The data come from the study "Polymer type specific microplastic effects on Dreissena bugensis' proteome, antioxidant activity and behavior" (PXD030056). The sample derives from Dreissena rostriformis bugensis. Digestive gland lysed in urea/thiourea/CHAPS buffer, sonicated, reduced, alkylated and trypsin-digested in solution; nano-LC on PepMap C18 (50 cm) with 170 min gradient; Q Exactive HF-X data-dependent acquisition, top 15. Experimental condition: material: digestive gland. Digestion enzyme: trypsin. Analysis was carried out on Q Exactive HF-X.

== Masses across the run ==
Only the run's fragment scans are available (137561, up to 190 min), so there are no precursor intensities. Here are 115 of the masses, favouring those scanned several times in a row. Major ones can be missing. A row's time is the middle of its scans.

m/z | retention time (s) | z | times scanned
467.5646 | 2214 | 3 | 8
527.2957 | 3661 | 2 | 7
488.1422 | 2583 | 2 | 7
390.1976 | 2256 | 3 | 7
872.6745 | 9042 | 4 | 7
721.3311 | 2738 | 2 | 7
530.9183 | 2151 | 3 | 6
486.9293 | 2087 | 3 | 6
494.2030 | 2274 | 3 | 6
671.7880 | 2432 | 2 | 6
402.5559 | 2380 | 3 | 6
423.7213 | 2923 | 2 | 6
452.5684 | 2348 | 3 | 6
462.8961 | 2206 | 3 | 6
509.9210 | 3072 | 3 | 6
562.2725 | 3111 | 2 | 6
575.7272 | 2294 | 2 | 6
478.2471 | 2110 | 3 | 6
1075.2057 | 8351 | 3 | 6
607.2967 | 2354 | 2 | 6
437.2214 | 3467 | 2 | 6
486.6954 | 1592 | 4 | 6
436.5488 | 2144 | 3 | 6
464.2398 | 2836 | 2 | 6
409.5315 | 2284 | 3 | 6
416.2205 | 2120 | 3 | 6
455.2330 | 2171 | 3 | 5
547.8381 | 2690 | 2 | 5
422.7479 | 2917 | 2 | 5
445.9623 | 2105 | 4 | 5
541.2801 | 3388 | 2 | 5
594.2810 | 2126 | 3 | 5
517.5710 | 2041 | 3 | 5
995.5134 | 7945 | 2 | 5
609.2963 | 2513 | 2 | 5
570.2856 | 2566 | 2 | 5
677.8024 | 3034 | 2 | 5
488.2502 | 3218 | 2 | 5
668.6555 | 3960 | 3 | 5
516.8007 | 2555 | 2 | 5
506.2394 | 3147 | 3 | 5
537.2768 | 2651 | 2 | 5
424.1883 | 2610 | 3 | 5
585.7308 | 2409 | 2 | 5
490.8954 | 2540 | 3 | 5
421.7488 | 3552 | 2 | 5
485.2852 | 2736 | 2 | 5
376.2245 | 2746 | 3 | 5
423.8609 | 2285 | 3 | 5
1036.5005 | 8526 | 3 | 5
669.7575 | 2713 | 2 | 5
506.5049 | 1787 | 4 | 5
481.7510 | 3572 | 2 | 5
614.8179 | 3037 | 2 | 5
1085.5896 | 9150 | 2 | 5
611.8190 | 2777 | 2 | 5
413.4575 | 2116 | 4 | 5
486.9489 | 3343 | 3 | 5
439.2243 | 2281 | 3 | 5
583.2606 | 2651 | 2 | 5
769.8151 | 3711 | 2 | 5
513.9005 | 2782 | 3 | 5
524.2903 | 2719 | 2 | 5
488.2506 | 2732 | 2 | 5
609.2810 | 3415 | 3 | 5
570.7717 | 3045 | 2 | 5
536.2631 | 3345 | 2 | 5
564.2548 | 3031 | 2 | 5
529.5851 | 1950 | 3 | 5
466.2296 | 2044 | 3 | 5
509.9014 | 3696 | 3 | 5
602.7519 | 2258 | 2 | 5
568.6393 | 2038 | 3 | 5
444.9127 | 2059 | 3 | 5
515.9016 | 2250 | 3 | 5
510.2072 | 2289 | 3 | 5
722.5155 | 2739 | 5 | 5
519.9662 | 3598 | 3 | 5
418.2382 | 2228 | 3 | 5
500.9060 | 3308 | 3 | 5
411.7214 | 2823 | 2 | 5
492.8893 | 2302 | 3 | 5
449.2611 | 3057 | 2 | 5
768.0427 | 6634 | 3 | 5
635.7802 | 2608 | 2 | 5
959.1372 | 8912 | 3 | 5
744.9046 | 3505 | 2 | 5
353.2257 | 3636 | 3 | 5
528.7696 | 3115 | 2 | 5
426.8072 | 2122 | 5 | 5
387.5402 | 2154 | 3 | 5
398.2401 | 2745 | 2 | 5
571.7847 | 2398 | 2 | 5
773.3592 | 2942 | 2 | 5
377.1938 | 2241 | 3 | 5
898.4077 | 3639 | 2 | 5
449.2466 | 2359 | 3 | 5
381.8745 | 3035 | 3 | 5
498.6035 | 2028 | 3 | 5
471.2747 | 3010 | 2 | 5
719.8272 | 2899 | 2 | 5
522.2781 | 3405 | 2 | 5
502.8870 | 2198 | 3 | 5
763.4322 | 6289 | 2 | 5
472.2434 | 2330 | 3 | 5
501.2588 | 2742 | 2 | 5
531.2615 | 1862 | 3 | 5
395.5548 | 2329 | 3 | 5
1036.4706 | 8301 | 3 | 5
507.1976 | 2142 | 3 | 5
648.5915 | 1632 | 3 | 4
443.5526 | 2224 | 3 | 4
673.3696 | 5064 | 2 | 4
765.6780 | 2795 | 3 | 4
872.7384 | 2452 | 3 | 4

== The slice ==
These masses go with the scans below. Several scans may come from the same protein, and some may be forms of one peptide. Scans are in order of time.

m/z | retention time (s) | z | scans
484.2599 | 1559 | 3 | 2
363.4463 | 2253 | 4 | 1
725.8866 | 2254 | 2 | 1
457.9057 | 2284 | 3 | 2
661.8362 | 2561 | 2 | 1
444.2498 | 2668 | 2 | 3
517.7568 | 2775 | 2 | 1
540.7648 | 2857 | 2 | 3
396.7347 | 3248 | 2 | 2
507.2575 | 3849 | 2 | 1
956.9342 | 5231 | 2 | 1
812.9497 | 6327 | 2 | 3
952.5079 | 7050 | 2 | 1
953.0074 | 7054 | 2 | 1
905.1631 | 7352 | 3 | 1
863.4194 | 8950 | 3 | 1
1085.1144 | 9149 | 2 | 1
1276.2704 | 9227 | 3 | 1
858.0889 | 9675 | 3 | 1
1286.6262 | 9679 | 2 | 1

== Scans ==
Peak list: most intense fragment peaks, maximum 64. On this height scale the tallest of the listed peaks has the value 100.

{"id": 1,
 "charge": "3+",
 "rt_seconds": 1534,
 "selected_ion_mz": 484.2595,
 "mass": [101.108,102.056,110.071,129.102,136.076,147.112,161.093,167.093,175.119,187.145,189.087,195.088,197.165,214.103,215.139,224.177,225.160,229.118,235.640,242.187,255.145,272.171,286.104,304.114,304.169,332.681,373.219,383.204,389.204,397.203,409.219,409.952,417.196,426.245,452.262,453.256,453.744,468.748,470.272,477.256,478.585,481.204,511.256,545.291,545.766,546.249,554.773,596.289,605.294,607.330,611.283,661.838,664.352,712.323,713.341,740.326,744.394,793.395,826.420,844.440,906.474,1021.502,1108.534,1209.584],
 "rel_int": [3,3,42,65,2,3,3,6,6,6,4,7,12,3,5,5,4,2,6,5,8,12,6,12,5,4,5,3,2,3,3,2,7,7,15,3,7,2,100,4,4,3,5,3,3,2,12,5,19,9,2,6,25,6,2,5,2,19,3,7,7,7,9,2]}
Peak identities: none
Candidate: none found

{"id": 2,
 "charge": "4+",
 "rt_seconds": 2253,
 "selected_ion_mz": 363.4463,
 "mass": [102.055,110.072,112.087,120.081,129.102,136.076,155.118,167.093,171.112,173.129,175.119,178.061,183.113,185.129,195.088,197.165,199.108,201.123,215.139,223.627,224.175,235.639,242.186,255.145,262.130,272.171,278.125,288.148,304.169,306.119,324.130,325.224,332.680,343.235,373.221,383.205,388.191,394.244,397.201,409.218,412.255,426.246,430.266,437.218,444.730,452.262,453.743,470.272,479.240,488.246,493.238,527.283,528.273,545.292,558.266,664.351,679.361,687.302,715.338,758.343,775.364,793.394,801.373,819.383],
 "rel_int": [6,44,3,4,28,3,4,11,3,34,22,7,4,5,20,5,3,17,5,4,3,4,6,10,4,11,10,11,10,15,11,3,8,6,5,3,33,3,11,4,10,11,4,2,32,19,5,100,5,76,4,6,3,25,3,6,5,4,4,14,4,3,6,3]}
Peak identities: none
Candidate: unassigned

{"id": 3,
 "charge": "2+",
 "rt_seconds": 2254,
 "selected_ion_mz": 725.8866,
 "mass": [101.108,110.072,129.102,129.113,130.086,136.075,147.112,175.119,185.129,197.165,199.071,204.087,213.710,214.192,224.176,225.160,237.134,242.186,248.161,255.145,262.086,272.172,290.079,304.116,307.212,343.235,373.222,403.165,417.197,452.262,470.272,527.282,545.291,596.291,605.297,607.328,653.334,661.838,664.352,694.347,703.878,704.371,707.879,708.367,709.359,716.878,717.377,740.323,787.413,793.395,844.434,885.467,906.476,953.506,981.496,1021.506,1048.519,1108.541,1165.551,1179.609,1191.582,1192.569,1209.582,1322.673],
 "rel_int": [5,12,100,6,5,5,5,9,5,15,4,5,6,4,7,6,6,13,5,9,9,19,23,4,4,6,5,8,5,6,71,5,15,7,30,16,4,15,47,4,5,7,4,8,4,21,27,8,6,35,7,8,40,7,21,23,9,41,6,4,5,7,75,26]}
Peak identities: none
Candidate: no peptide assigned

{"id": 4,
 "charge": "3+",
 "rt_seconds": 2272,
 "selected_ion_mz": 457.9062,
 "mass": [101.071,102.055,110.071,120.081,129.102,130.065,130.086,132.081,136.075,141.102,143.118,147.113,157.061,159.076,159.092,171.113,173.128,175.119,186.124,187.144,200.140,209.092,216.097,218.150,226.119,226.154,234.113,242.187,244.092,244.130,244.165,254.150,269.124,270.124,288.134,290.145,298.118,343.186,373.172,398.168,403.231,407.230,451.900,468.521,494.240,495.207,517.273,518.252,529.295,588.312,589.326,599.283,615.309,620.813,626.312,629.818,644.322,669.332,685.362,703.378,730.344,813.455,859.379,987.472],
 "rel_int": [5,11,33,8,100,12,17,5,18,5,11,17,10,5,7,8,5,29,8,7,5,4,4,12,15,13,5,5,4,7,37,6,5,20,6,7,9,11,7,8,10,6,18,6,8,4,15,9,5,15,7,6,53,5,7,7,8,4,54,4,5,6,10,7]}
Peak identities: y1 175.119, y2 290.145, y3 403.231, y4 517.273, y5 588.312, y6 685.362, y6²⁺ 343.186, y7 813.455, y7²⁺ 407.230, b2-H2O 298.118, b5-H2O 669.332, a1 102.055, a2 288.134, precursor-H2O³⁺ 451.900, immonium W 159.092
Candidate: EWDKKPANLDR
Reliability: 99%

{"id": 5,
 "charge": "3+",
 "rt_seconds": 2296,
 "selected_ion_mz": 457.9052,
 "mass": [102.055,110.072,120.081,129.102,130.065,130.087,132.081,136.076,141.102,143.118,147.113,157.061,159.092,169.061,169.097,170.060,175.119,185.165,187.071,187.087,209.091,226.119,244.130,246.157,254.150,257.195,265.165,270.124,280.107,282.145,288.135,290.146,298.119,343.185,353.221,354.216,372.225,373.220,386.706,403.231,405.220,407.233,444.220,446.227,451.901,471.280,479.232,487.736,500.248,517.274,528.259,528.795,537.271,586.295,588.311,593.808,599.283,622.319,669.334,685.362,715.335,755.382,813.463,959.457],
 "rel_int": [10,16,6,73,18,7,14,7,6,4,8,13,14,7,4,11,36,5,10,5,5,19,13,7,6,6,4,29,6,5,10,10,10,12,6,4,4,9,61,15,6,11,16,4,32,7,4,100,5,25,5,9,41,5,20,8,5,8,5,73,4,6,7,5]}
Same precursor as scan 4 and at about the same time. The peaks in common include scan 4's y2, y3, y4, y5, y6, y6²⁺, y7 and y7²⁺.
Peak identities: y1 175.119, y2 290.146, y3 403.231, y4 517.274, y5 588.311, y6 685.362, y6²⁺ 343.185, y7 813.463, y7²⁺ 407.233, y8²⁺ 471.280, y9²⁺ 528.795, y4-NH3 500.248, b2-H2O 298.119, b5-H2O 669.334, a1 102.055, a2 288.135, precursor-H2O³⁺ 451.901, int(DKK) 372.225, immonium W 159.092
Candidate: EWDKKPANLDR
Reliability: 99%

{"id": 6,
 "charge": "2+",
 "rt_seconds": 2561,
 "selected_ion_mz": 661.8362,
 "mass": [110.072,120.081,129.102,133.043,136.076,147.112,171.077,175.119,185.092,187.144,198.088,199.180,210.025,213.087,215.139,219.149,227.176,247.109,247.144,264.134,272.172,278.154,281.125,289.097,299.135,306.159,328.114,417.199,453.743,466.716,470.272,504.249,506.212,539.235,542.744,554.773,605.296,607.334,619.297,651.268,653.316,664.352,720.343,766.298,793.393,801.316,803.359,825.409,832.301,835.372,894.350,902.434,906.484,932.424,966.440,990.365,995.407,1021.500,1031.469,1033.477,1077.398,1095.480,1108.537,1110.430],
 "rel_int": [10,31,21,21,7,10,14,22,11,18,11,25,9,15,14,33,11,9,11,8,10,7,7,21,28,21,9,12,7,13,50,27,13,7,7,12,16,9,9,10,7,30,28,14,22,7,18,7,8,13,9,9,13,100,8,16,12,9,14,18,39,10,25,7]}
Peak identities: none
Candidate: no reliable match

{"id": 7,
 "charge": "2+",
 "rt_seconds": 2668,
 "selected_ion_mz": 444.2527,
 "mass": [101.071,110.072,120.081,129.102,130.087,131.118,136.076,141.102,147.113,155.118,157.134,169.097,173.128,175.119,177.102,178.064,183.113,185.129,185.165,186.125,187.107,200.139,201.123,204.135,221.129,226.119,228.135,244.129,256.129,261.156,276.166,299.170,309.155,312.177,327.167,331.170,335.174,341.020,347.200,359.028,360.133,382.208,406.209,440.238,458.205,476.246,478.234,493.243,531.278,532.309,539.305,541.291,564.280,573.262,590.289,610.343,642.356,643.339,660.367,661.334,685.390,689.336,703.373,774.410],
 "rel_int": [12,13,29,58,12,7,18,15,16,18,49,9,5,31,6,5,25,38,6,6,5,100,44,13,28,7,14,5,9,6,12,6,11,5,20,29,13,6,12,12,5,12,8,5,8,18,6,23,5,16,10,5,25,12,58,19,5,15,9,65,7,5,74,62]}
Peak identities: y1 175.119, y3 347.200, y4 476.246, y5 590.289, y6 703.373, y7 774.410, b2 185.129, b5 541.291, y5-NH3 573.262, a2 157.134, int(ALN) 299.170
Candidate: IALNETAR
Reliability: 99%

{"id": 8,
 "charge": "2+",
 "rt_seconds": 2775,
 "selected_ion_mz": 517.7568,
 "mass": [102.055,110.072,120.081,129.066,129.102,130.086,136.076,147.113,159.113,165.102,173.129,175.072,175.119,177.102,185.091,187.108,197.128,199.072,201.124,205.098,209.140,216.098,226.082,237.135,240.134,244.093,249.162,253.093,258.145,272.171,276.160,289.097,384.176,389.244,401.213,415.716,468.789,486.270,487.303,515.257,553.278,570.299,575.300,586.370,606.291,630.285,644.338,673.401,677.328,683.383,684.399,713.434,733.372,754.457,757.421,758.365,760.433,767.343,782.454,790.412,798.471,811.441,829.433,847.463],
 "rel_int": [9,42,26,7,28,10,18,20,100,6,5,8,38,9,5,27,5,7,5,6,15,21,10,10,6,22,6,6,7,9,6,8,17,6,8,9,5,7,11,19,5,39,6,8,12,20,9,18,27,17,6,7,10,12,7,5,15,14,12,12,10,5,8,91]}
Peak identities: y1 147.113, y2 276.160, y3 389.244, y5 606.291, y6 677.328, y7 790.412, b2 244.093, y1-H2O 129.102, y1-NH3 130.086, y2-H2O 258.145, b2-H2O 226.082, a2 216.098, immonium E 102.055
Candidate: NEIAGC[+57.0215]IEK with an M+1 precursor
Reliability: 99%

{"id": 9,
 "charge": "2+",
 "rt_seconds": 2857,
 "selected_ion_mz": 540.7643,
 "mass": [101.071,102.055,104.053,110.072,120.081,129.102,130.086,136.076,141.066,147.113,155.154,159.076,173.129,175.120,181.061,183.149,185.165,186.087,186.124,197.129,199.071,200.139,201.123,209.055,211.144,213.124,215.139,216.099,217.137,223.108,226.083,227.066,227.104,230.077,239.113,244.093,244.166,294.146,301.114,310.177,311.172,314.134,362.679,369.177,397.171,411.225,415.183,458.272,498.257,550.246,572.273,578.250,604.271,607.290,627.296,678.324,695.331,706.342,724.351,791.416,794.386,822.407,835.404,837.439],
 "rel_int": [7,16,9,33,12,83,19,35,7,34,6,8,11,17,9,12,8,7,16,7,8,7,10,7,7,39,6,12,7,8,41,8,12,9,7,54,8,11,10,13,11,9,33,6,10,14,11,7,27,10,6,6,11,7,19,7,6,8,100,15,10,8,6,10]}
Peak identities: y1 147.113, y2 310.177, y3 411.225, y4 498.257, y5 627.296, y6 724.351, y6²⁺ 362.679, y7 837.439, b2 244.093, y1-H2O 129.102, y1-NH3 130.086, y6-H2O 706.342, b2-H2O 226.083, b2-NH3 227.066, a1 102.055, a2 216.099, int(LP-CO) 183.149, int(LP) 211.144, int(PE) 227.104, int(PES) 314.134, int(PEST) 415.183, int(PESTY) 578.250, immonium Y 136.076
Candidate: ENLPESTYK
Reliability: 99%

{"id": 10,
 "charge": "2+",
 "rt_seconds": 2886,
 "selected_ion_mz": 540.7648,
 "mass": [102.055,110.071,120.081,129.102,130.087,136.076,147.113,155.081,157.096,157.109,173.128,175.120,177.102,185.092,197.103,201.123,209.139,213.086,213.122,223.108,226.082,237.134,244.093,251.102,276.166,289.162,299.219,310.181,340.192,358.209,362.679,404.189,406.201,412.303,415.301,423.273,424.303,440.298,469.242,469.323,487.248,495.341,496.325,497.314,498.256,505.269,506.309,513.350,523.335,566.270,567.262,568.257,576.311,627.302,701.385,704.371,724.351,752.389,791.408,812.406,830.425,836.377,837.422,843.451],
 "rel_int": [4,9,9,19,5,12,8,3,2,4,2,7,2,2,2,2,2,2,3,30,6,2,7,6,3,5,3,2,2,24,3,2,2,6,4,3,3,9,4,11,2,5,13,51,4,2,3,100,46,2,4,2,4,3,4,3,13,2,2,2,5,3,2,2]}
Same precursor as scan 9 and at about the same time. Recurring here: that scan's b2, y1, y4, y5, y6 and y6²⁺.
Peak identities: y1 147.113, y4 498.256, y5 627.302, y6 724.351, y6²⁺ 362.679, b2 244.093, y1-H2O 129.102, y1-NH3 130.087, b2-H2O 226.082, a1 102.055, immonium Y 136.076
Candidate: ENLPESTYK
Reliability: 90%

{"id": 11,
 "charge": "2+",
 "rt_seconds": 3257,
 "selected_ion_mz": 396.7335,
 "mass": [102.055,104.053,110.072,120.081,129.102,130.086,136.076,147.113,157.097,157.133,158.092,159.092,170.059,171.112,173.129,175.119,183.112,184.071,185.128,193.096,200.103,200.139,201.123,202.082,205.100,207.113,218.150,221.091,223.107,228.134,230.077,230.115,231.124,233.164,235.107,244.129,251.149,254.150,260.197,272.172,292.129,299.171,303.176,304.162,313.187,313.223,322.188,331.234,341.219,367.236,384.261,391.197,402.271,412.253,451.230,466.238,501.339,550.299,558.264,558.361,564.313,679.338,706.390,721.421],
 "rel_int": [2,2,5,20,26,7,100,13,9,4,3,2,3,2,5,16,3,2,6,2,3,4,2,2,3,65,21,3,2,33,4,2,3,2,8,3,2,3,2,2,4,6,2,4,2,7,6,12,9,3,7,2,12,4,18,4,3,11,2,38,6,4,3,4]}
Peak identities: y1 147.113, y2 218.150, y3 331.234, y4 402.271, y5 501.339, y6 558.361, y7 721.421, b2 235.107, b3 292.129, b4 391.197, y1-H2O 129.102, y1-NH3 130.086, y2-H2O 200.139, y2-NH3 201.123, y3-H2O 313.223, y4-H2O 384.261, a2 207.113, int(GV) 157.097, int(AL-CO) 157.133, int(VA) 171.112, int(AL) 185.128, int(YG-CO) 193.096, int(YG) 221.091, int(GVA) 228.134, int(GVAL) 341.219, immonium Y 136.076
Candidate: AYGVALAK
Reliability: 99%

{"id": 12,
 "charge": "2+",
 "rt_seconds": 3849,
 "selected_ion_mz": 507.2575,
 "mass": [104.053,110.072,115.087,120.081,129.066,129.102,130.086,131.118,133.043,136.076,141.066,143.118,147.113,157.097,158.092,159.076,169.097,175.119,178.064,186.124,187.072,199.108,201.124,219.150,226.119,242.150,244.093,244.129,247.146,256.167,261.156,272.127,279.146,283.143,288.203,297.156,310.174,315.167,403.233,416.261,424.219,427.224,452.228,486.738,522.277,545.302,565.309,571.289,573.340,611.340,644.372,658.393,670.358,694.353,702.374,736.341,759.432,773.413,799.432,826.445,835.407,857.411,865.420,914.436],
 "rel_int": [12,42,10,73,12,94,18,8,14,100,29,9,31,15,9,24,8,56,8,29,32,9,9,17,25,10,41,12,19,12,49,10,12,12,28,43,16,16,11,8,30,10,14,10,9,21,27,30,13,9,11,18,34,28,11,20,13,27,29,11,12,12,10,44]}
Peak identities: y1 175.119, y3 452.228, y4 565.309, y5 694.353, y6 857.411, y7 914.436, b2 157.097, y1-NH3 158.092, a2 129.102, immonium Y 136.076
Candidate: VGYELYNR
Reliability: 95%

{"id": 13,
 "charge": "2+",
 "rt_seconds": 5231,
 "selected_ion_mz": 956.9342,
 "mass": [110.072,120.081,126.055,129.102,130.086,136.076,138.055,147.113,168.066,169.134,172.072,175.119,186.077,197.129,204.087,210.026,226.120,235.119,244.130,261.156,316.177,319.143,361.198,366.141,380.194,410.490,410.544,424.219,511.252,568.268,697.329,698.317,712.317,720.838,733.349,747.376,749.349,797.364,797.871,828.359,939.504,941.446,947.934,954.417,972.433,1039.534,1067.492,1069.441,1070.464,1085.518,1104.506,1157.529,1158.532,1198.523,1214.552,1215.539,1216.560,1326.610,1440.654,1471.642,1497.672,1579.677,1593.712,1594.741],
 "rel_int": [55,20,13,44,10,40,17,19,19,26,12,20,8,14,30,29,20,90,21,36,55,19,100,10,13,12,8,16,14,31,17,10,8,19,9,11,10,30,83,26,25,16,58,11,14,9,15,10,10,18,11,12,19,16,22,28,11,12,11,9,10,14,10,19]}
Peak identities: y1 147.113, y2 261.156, y3 424.219, y4 511.252, y5 568.268, y6 697.329, y7 828.359, y8 941.446, y9 1104.506, y13 1579.677, b2 235.119, b8 972.433, b9 1085.518, b10 1216.560, y1-H2O 129.102, y1-NH3 130.086, y2-NH3 244.130, y10-H2O 1214.552, y10-NH3 1215.539, b3-H2O 316.177, b8-H2O 954.417, b9-H2O 1067.492, b10-H2O 1198.523, b13-H2O 1471.642, precursor-H2O²⁺ 947.934, int(PV-CO) 169.134, int(PV) 197.129, immonium H 110.072, immonium Y 136.076
Candidate: HPVSMEQYLMEGSYNK
Reliability: 99%

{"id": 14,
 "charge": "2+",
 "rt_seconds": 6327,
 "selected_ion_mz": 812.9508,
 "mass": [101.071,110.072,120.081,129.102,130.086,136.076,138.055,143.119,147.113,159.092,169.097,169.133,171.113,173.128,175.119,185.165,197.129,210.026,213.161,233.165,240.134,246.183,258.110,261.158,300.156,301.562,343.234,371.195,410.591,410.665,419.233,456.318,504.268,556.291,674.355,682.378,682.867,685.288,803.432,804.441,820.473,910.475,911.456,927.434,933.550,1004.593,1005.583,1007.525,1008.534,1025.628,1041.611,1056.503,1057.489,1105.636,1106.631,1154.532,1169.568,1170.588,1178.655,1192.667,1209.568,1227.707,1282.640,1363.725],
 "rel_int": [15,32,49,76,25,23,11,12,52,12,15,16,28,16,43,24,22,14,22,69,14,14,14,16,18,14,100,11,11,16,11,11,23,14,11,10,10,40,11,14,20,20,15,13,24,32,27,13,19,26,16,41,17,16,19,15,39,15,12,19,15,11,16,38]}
Peak identities: y1 147.113, y2 246.183, y3 343.234, y4 456.318, y9 1041.611, b2 171.113, b3 300.156, b9 1056.503, y1-H2O 129.102, y1-NH3 130.086, a2 143.119, precursor-NH3²⁺ 804.441, immonium H 110.072, immonium F 120.081
Candidate: VAEFHTELELLPVK
Reliability: 99%

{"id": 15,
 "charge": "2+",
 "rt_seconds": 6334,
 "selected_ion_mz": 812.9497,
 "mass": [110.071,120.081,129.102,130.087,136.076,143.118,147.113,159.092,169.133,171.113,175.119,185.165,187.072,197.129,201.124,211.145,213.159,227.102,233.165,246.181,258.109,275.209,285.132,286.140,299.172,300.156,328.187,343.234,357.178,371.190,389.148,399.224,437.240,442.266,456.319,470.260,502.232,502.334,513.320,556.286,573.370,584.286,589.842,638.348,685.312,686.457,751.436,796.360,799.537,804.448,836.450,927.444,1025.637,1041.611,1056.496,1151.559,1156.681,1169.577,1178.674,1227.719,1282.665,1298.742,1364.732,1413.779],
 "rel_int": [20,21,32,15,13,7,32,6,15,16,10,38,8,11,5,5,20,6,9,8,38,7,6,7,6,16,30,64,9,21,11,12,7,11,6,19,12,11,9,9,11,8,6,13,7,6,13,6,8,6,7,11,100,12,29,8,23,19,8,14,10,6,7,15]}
Same precursor as scan 14 and at about the same time. Shared peaks include that scan's b2, b3, b9, y1, y2, y3, y4 and y9.
Peak identities: y1 147.113, y2 246.181, y3 343.234, y4 456.319, y9 1041.611, y10 1178.674, y10²⁺ 589.842, b2 171.113, b3 300.156, b5 584.286, b8 927.444, b9 1056.496, b10 1169.577, b11 1282.665, y1-H2O 129.102, y1-NH3 130.087, b7-H2O 796.360, b10-H2O 1151.559, a2 143.118, a5 556.286, immonium H 110.071, immonium F 120.081
Candidate: VAEFHTELELLPVK
Reliability: 99%

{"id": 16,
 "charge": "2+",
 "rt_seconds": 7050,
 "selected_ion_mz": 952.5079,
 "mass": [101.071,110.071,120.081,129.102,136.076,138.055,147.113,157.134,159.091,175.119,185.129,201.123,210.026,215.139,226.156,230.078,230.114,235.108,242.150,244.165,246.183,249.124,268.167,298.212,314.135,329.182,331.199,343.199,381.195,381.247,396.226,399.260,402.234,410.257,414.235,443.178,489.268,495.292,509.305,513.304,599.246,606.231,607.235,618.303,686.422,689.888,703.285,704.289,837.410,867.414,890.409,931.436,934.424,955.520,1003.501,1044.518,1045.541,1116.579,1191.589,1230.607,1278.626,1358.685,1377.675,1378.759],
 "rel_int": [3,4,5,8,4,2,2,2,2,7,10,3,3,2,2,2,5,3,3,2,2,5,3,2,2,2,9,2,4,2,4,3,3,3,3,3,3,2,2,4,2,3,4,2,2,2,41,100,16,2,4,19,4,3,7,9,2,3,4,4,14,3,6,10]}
Peak identities: y1 147.113, y3 331.199, y4 402.234, y5 489.268, y6 618.303, y9 931.436, y10 1044.518, y11 1191.589, y12 1278.626, y13 1377.675, b2 185.129, b3 298.212, b4 399.260, y1-H2O 129.102, b4-H2O 381.247, b5-H2O 509.305, a2 157.134, int(PTD) 314.135, int(TQV) 329.182, int(LTQ) 343.199, int(ALTQ) 414.235, int(PTDE) 443.178, immonium Q 101.071, immonium F 120.081
Candidate: IALTQVSFLPTDESAPSK
Reliability: 95%

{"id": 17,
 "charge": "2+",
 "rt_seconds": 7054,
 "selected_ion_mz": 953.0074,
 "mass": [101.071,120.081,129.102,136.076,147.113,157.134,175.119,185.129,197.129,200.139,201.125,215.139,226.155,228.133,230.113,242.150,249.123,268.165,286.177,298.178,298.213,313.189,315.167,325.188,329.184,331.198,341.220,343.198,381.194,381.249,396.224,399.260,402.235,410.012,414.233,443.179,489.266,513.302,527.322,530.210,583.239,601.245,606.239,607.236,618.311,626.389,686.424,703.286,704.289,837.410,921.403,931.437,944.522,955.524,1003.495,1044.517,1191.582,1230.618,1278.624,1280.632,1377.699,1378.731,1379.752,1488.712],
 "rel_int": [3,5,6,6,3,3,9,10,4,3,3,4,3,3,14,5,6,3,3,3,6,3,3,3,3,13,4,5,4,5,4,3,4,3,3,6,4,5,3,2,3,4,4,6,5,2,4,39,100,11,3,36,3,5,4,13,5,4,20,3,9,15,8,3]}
Peak identities: y1 147.113, y3 331.198, y4 402.235, y5 489.266, y6 618.311, y9 931.437, y10 1044.517, y11 1191.582, y12 1278.624, y13 1377.699, b2 185.129, b3 298.213, b4 399.260, b5 527.322, b6 626.389, y1-H2O 129.102, y3-H2O 313.189, y14-NH3 1488.712, b4-H2O 381.249, a2 157.134, int(ALT-H2O) 268.165, int(ALT) 286.177, int(QVS) 315.167, int(LTQ-H2O) 325.188, int(TQV) 329.184, int(LTQ) 343.198, int(ALTQ) 414.233, int(PTDE) 443.179, int(PTDES) 530.210, int(PTDESA) 601.245, immonium Q 101.071, immonium F 120.081
Candidate: IALTQVSFLPTDESAPSK with an M+1 precursor
Reliability: 99%

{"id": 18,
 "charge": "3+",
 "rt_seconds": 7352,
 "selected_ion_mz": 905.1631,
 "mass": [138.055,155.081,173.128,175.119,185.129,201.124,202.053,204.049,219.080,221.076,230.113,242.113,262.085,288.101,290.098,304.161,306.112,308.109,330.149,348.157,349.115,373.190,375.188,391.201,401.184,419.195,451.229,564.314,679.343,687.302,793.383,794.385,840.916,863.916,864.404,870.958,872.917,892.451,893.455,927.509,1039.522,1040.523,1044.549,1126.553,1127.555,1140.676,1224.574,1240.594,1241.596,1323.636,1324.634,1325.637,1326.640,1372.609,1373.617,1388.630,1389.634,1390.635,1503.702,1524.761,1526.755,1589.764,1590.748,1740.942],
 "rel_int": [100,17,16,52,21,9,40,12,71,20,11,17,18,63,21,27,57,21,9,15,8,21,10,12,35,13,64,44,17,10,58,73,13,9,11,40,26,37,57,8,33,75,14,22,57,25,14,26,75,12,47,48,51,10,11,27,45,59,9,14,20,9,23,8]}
Peak identities: y1 175.119, y10 1140.676, y16²⁺ 870.958, y17²⁺ 927.509, y19²⁺ 1044.549, b2 185.129
Candidate: IALTQVSFLPTDESAPSKQELLVAR
Reliability: 90%

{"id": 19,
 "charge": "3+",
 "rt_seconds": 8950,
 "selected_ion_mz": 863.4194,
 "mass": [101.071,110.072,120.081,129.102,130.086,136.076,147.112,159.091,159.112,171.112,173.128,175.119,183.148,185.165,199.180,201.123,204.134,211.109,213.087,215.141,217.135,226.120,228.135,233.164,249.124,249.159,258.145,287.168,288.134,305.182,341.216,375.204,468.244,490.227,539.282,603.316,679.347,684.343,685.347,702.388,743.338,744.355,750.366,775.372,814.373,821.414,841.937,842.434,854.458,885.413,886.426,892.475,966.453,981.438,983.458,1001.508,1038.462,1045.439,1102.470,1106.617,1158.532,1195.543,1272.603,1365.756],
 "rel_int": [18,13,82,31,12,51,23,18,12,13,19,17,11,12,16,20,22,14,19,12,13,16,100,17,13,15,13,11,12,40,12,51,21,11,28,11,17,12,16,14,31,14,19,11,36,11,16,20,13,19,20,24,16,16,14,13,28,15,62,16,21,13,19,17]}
Peak identities: y1 147.112, y2 204.134, y3 305.182, y4 468.244, y5 539.282, y7 743.338, y8 814.373, y9 885.413, y10 1045.439, y11 1102.470, b2 228.135, b3 375.204, b5 603.316, b6 702.388, y1-H2O 129.102, y1-NH3 130.086, y3-H2O 287.168, y9-CH4SO 821.414, y11-CH4SO 1038.462, b2-NH3 211.109, b6-NH3 685.347, b10-NH3 1001.508, int(VA) 171.112, int(SL-CO) 173.128, int(SL) 201.123, int(GSL) 258.145, int(NFID) 490.227, immonium Q 101.071, immonium F 120.081, immonium Y 136.076
Candidate: LNFIDVATGSLGQGLGC[+57.0215]AAGM[+15.9949]AYTGK
Reliability: 99%

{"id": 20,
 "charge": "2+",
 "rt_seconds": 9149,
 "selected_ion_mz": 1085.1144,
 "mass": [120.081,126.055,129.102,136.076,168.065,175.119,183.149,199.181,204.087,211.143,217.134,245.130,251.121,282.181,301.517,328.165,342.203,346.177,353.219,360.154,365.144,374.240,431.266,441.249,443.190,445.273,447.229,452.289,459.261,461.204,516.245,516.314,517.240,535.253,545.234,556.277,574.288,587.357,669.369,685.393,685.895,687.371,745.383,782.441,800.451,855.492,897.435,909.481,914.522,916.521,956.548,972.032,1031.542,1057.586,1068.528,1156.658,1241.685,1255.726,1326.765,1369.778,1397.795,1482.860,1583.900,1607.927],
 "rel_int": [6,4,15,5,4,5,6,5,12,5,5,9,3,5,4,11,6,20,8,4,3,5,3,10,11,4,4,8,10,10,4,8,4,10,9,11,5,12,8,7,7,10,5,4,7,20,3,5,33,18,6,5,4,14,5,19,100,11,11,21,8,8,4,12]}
Peak identities: y1 175.119, y4 447.229, y9 916.521, y10 1031.542, y12 1241.685, y13 1369.778, y13²⁺ 685.393, y14 1482.860, y15 1583.900, y17²⁺ 914.522, y18²⁺ 972.032, b3 342.203, b6 687.371, b7 800.451, b7-H2O 782.441, a2 199.181, int(PL-CO) 183.149, int(PL) 211.143, int(PF-CO) 217.134, int(PF) 245.130, int(PFT-H2O) 328.165, int(PFT) 346.177, int(DPF) 360.154, int(PFTL) 459.261, int(DPFT) 461.204, int(PFTLK) 587.357, immonium F 120.081, y13²⁺ M+1 685.895
Candidate: IIDPFTLKPLDAATILSNAR
Reliability: 99%

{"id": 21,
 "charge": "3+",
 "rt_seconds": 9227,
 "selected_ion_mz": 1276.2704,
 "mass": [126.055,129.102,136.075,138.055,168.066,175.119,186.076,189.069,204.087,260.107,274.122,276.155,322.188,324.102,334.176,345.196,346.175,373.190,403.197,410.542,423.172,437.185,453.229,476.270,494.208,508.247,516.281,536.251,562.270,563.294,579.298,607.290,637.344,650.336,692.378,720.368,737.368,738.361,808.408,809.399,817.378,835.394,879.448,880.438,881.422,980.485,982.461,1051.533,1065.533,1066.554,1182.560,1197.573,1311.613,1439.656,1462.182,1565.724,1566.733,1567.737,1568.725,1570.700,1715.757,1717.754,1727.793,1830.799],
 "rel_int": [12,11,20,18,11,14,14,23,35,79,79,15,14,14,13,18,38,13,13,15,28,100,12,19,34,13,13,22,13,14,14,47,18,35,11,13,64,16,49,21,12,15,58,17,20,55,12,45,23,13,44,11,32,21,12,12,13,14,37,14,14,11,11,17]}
Peak identities: y1 175.119, y2 322.188, y3 453.229, y5 637.344, y7 881.422, y9 1065.533, y28²⁺ 1462.182, y30²⁺ 1568.725, b2 189.069, b3 260.107, b4 373.190, a4 345.196
Candidate: MGAISQTNVNFAGSHAGVSIGEDGPSQM[+15.9949]ALEDLAMFR with an M+2 precursor
Reliability: 70%
Competing matches: MGAISQTNVNFAGSH[+15.9949]AGVSIGEDGPSQMALEDLAMFR with an M+2 precursor, probability 10%; something else, probability 20%
The fragments leave the site open.

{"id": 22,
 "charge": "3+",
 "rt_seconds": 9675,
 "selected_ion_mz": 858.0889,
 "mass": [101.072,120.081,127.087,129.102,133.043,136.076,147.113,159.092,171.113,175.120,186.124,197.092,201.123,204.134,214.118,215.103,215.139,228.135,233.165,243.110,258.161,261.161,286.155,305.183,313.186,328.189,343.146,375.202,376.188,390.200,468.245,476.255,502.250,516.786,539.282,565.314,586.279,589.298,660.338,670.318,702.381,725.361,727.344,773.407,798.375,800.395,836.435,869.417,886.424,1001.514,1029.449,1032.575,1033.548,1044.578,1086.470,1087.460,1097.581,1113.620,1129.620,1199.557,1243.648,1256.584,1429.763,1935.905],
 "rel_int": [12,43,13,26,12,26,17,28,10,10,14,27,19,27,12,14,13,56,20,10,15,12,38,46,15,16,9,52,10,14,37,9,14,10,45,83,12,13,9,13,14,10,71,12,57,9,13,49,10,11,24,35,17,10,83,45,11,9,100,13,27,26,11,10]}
Relative to scan 19, this peptide measures about 15.99 Da lighter. Shared peaks include scan 19's b2, b3, b6, y1, y2, y3, y4 and y5. Moved by the same mass: scan 19's y7 to 727.344, y8 to 798.375, y9 to 869.417, y10 to 1029.449, y11 to 1086.470.
Peak identities: y1 147.113, y2 204.134, y3 305.183, y4 468.245, y5 539.282, y6 670.318, y7 727.344, y8 798.375, y9 869.417, y10 1029.449, y11 1086.470, y12 1199.557, y13 1256.584, b2 228.135, b3 375.202, b6 702.381, y1-H2O 129.102, y2-H2O 186.124, int(VA) 171.113, int(SL) 201.123, int(DV) 215.103, int(FI-CO) 233.165, int(GQG) 243.110, int(FI) 261.161, int(IDV) 328.189, int(FID) 376.188, immonium Q 101.072, immonium F 120.081, immonium C(cam) 133.043, immonium Y 136.076
Candidate: LNFIDVATGSLGQGLGC[+57.0215]AAGMAYTGK
Reliability: 99%

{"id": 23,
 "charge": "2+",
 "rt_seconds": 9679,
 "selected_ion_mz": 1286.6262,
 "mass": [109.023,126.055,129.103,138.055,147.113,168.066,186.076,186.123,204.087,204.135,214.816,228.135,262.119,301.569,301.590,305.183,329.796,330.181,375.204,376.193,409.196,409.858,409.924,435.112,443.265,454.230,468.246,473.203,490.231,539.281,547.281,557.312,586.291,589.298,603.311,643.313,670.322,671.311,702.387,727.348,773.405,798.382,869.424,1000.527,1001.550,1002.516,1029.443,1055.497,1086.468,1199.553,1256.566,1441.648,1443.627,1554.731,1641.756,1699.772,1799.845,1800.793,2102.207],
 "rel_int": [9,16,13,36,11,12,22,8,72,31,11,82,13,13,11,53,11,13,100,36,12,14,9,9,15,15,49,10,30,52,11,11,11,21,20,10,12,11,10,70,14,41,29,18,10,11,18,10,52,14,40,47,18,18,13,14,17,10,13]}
Same neutral mass as scan 22, in a different charge state and at about the same time. Shared peaks include scan 22's y6, y7, y8, y9, y10, y11, y12 and y13.
Peak identities: y1 147.113, y2 204.135, y3 305.183, y4 468.246, y5 539.281, y6 670.322, y7 727.348, y8 798.382, y9 869.424, y10 1029.443, y11 1086.468, y12 1199.553, y13 1256.566, y15 1441.648, y16 1554.731, y17 1641.756, y19 1799.845, b2 228.135, b3 375.204, b5 603.311, b6 702.387, b7 773.405, y1-H2O 129.103, y2-H2O 186.123, b5-NH3 586.291, b10-H2O 1000.527, int(NF) 262.119, int(NFID) 490.231
Candidate: LNFIDVATGSLGQGLGC[+57.0215]AAGMAYTGK
Reliability: 99%

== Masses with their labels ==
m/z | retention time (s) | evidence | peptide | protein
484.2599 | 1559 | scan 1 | unknown | -
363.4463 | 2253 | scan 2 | unknown | -
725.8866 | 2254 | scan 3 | unknown | -
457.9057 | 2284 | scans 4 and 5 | EWDKKPANLDR | 26S proteasome non-ATPase regulatory subunit 8 (A0A9D4R311)
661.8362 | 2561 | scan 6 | unknown | -
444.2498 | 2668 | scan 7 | IALNETAR | 26S proteasome non-ATPase regulatory subunit 8 (A0A9D4R311)
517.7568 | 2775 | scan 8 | NEIAGC[+57.0215]IEK with an M+1 precursor | 26S proteasome non-ATPase regulatory subunit 8 (A0A9D4R311)
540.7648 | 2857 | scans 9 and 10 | ENLPESTYK | 26S proteasome non-ATPase regulatory subunit 8 (A0A9D4R311)
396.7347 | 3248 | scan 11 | AYGVALAK | transketolase (A0A9D4GS34)
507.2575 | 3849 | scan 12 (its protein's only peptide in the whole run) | VGYELYNR | Uncharacterized protein (A0A9D3Z4W5) (rests on one peptide)
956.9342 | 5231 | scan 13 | HPVSMEQYLMEGSYNK | 26S proteasome non-ATPase regulatory subunit 8 (A0A9D4R311)
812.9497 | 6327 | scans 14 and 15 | VAEFHTELELLPVK | 26S proteasome non-ATPase regulatory subunit 8 (A0A9D4R311)
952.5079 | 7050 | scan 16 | IALTQVSFLPTDESAPSK | 26S proteasome non-ATPase regulatory subunit 8 (A0A9D4R311)
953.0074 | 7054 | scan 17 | IALTQVSFLPTDESAPSK with an M+1 precursor | 26S proteasome non-ATPase regulatory subunit 8 (A0A9D4R311)
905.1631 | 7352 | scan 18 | IALTQVSFLPTDESAPSKQELLVAR | 26S proteasome non-ATPase regulatory subunit 8 (A0A9D4R311)
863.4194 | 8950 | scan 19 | LNFIDVATGSLGQGLGC[+57.0215]AAGM[+15.9949]AYTGK | transketolase (A0A9D4GS34)
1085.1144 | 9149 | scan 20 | IIDPFTLKPLDAATILSNAR | transketolase (A0A9D4GS34)
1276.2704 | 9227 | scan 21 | MGAISQTNVNFAGSHAGVSIGEDGPSQM[+15.9949]ALEDLAMFR with an M+2 precursor (site uncertain) | transketolase (A0A9D4GS34)
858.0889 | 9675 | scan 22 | LNFIDVATGSLGQGLGC[+57.0215]AAGMAYTGK | transketolase (A0A9D4GS34)
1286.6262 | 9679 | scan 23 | LNFIDVATGSLGQGLGC[+57.0215]AAGMAYTGK | transketolase (A0A9D4GS34)

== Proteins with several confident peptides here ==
- Scans 4, 5, 7, 8, 9, 10, 13, 14, 15, 16, 17 and 18: 8 peptides of 26S proteasome non-ATPase regulatory subunit 8 (DPMN_094849, A0A9D4R311, Dreissena polymorpha). These scans cover residues 17-27, 37-61, 96-104, 121-134, 144-159, 185-193 and 198-205 of its 265 residues.
- Scans 11, 19, 20, 21, 22 and 23: 4 peptides of transketolase (DPMN_120702, A0A9D4GS34, Dreissena polymorpha). These scans cover residues 115-140, 324-331, 406-442 and 535-554 of its 628 residues.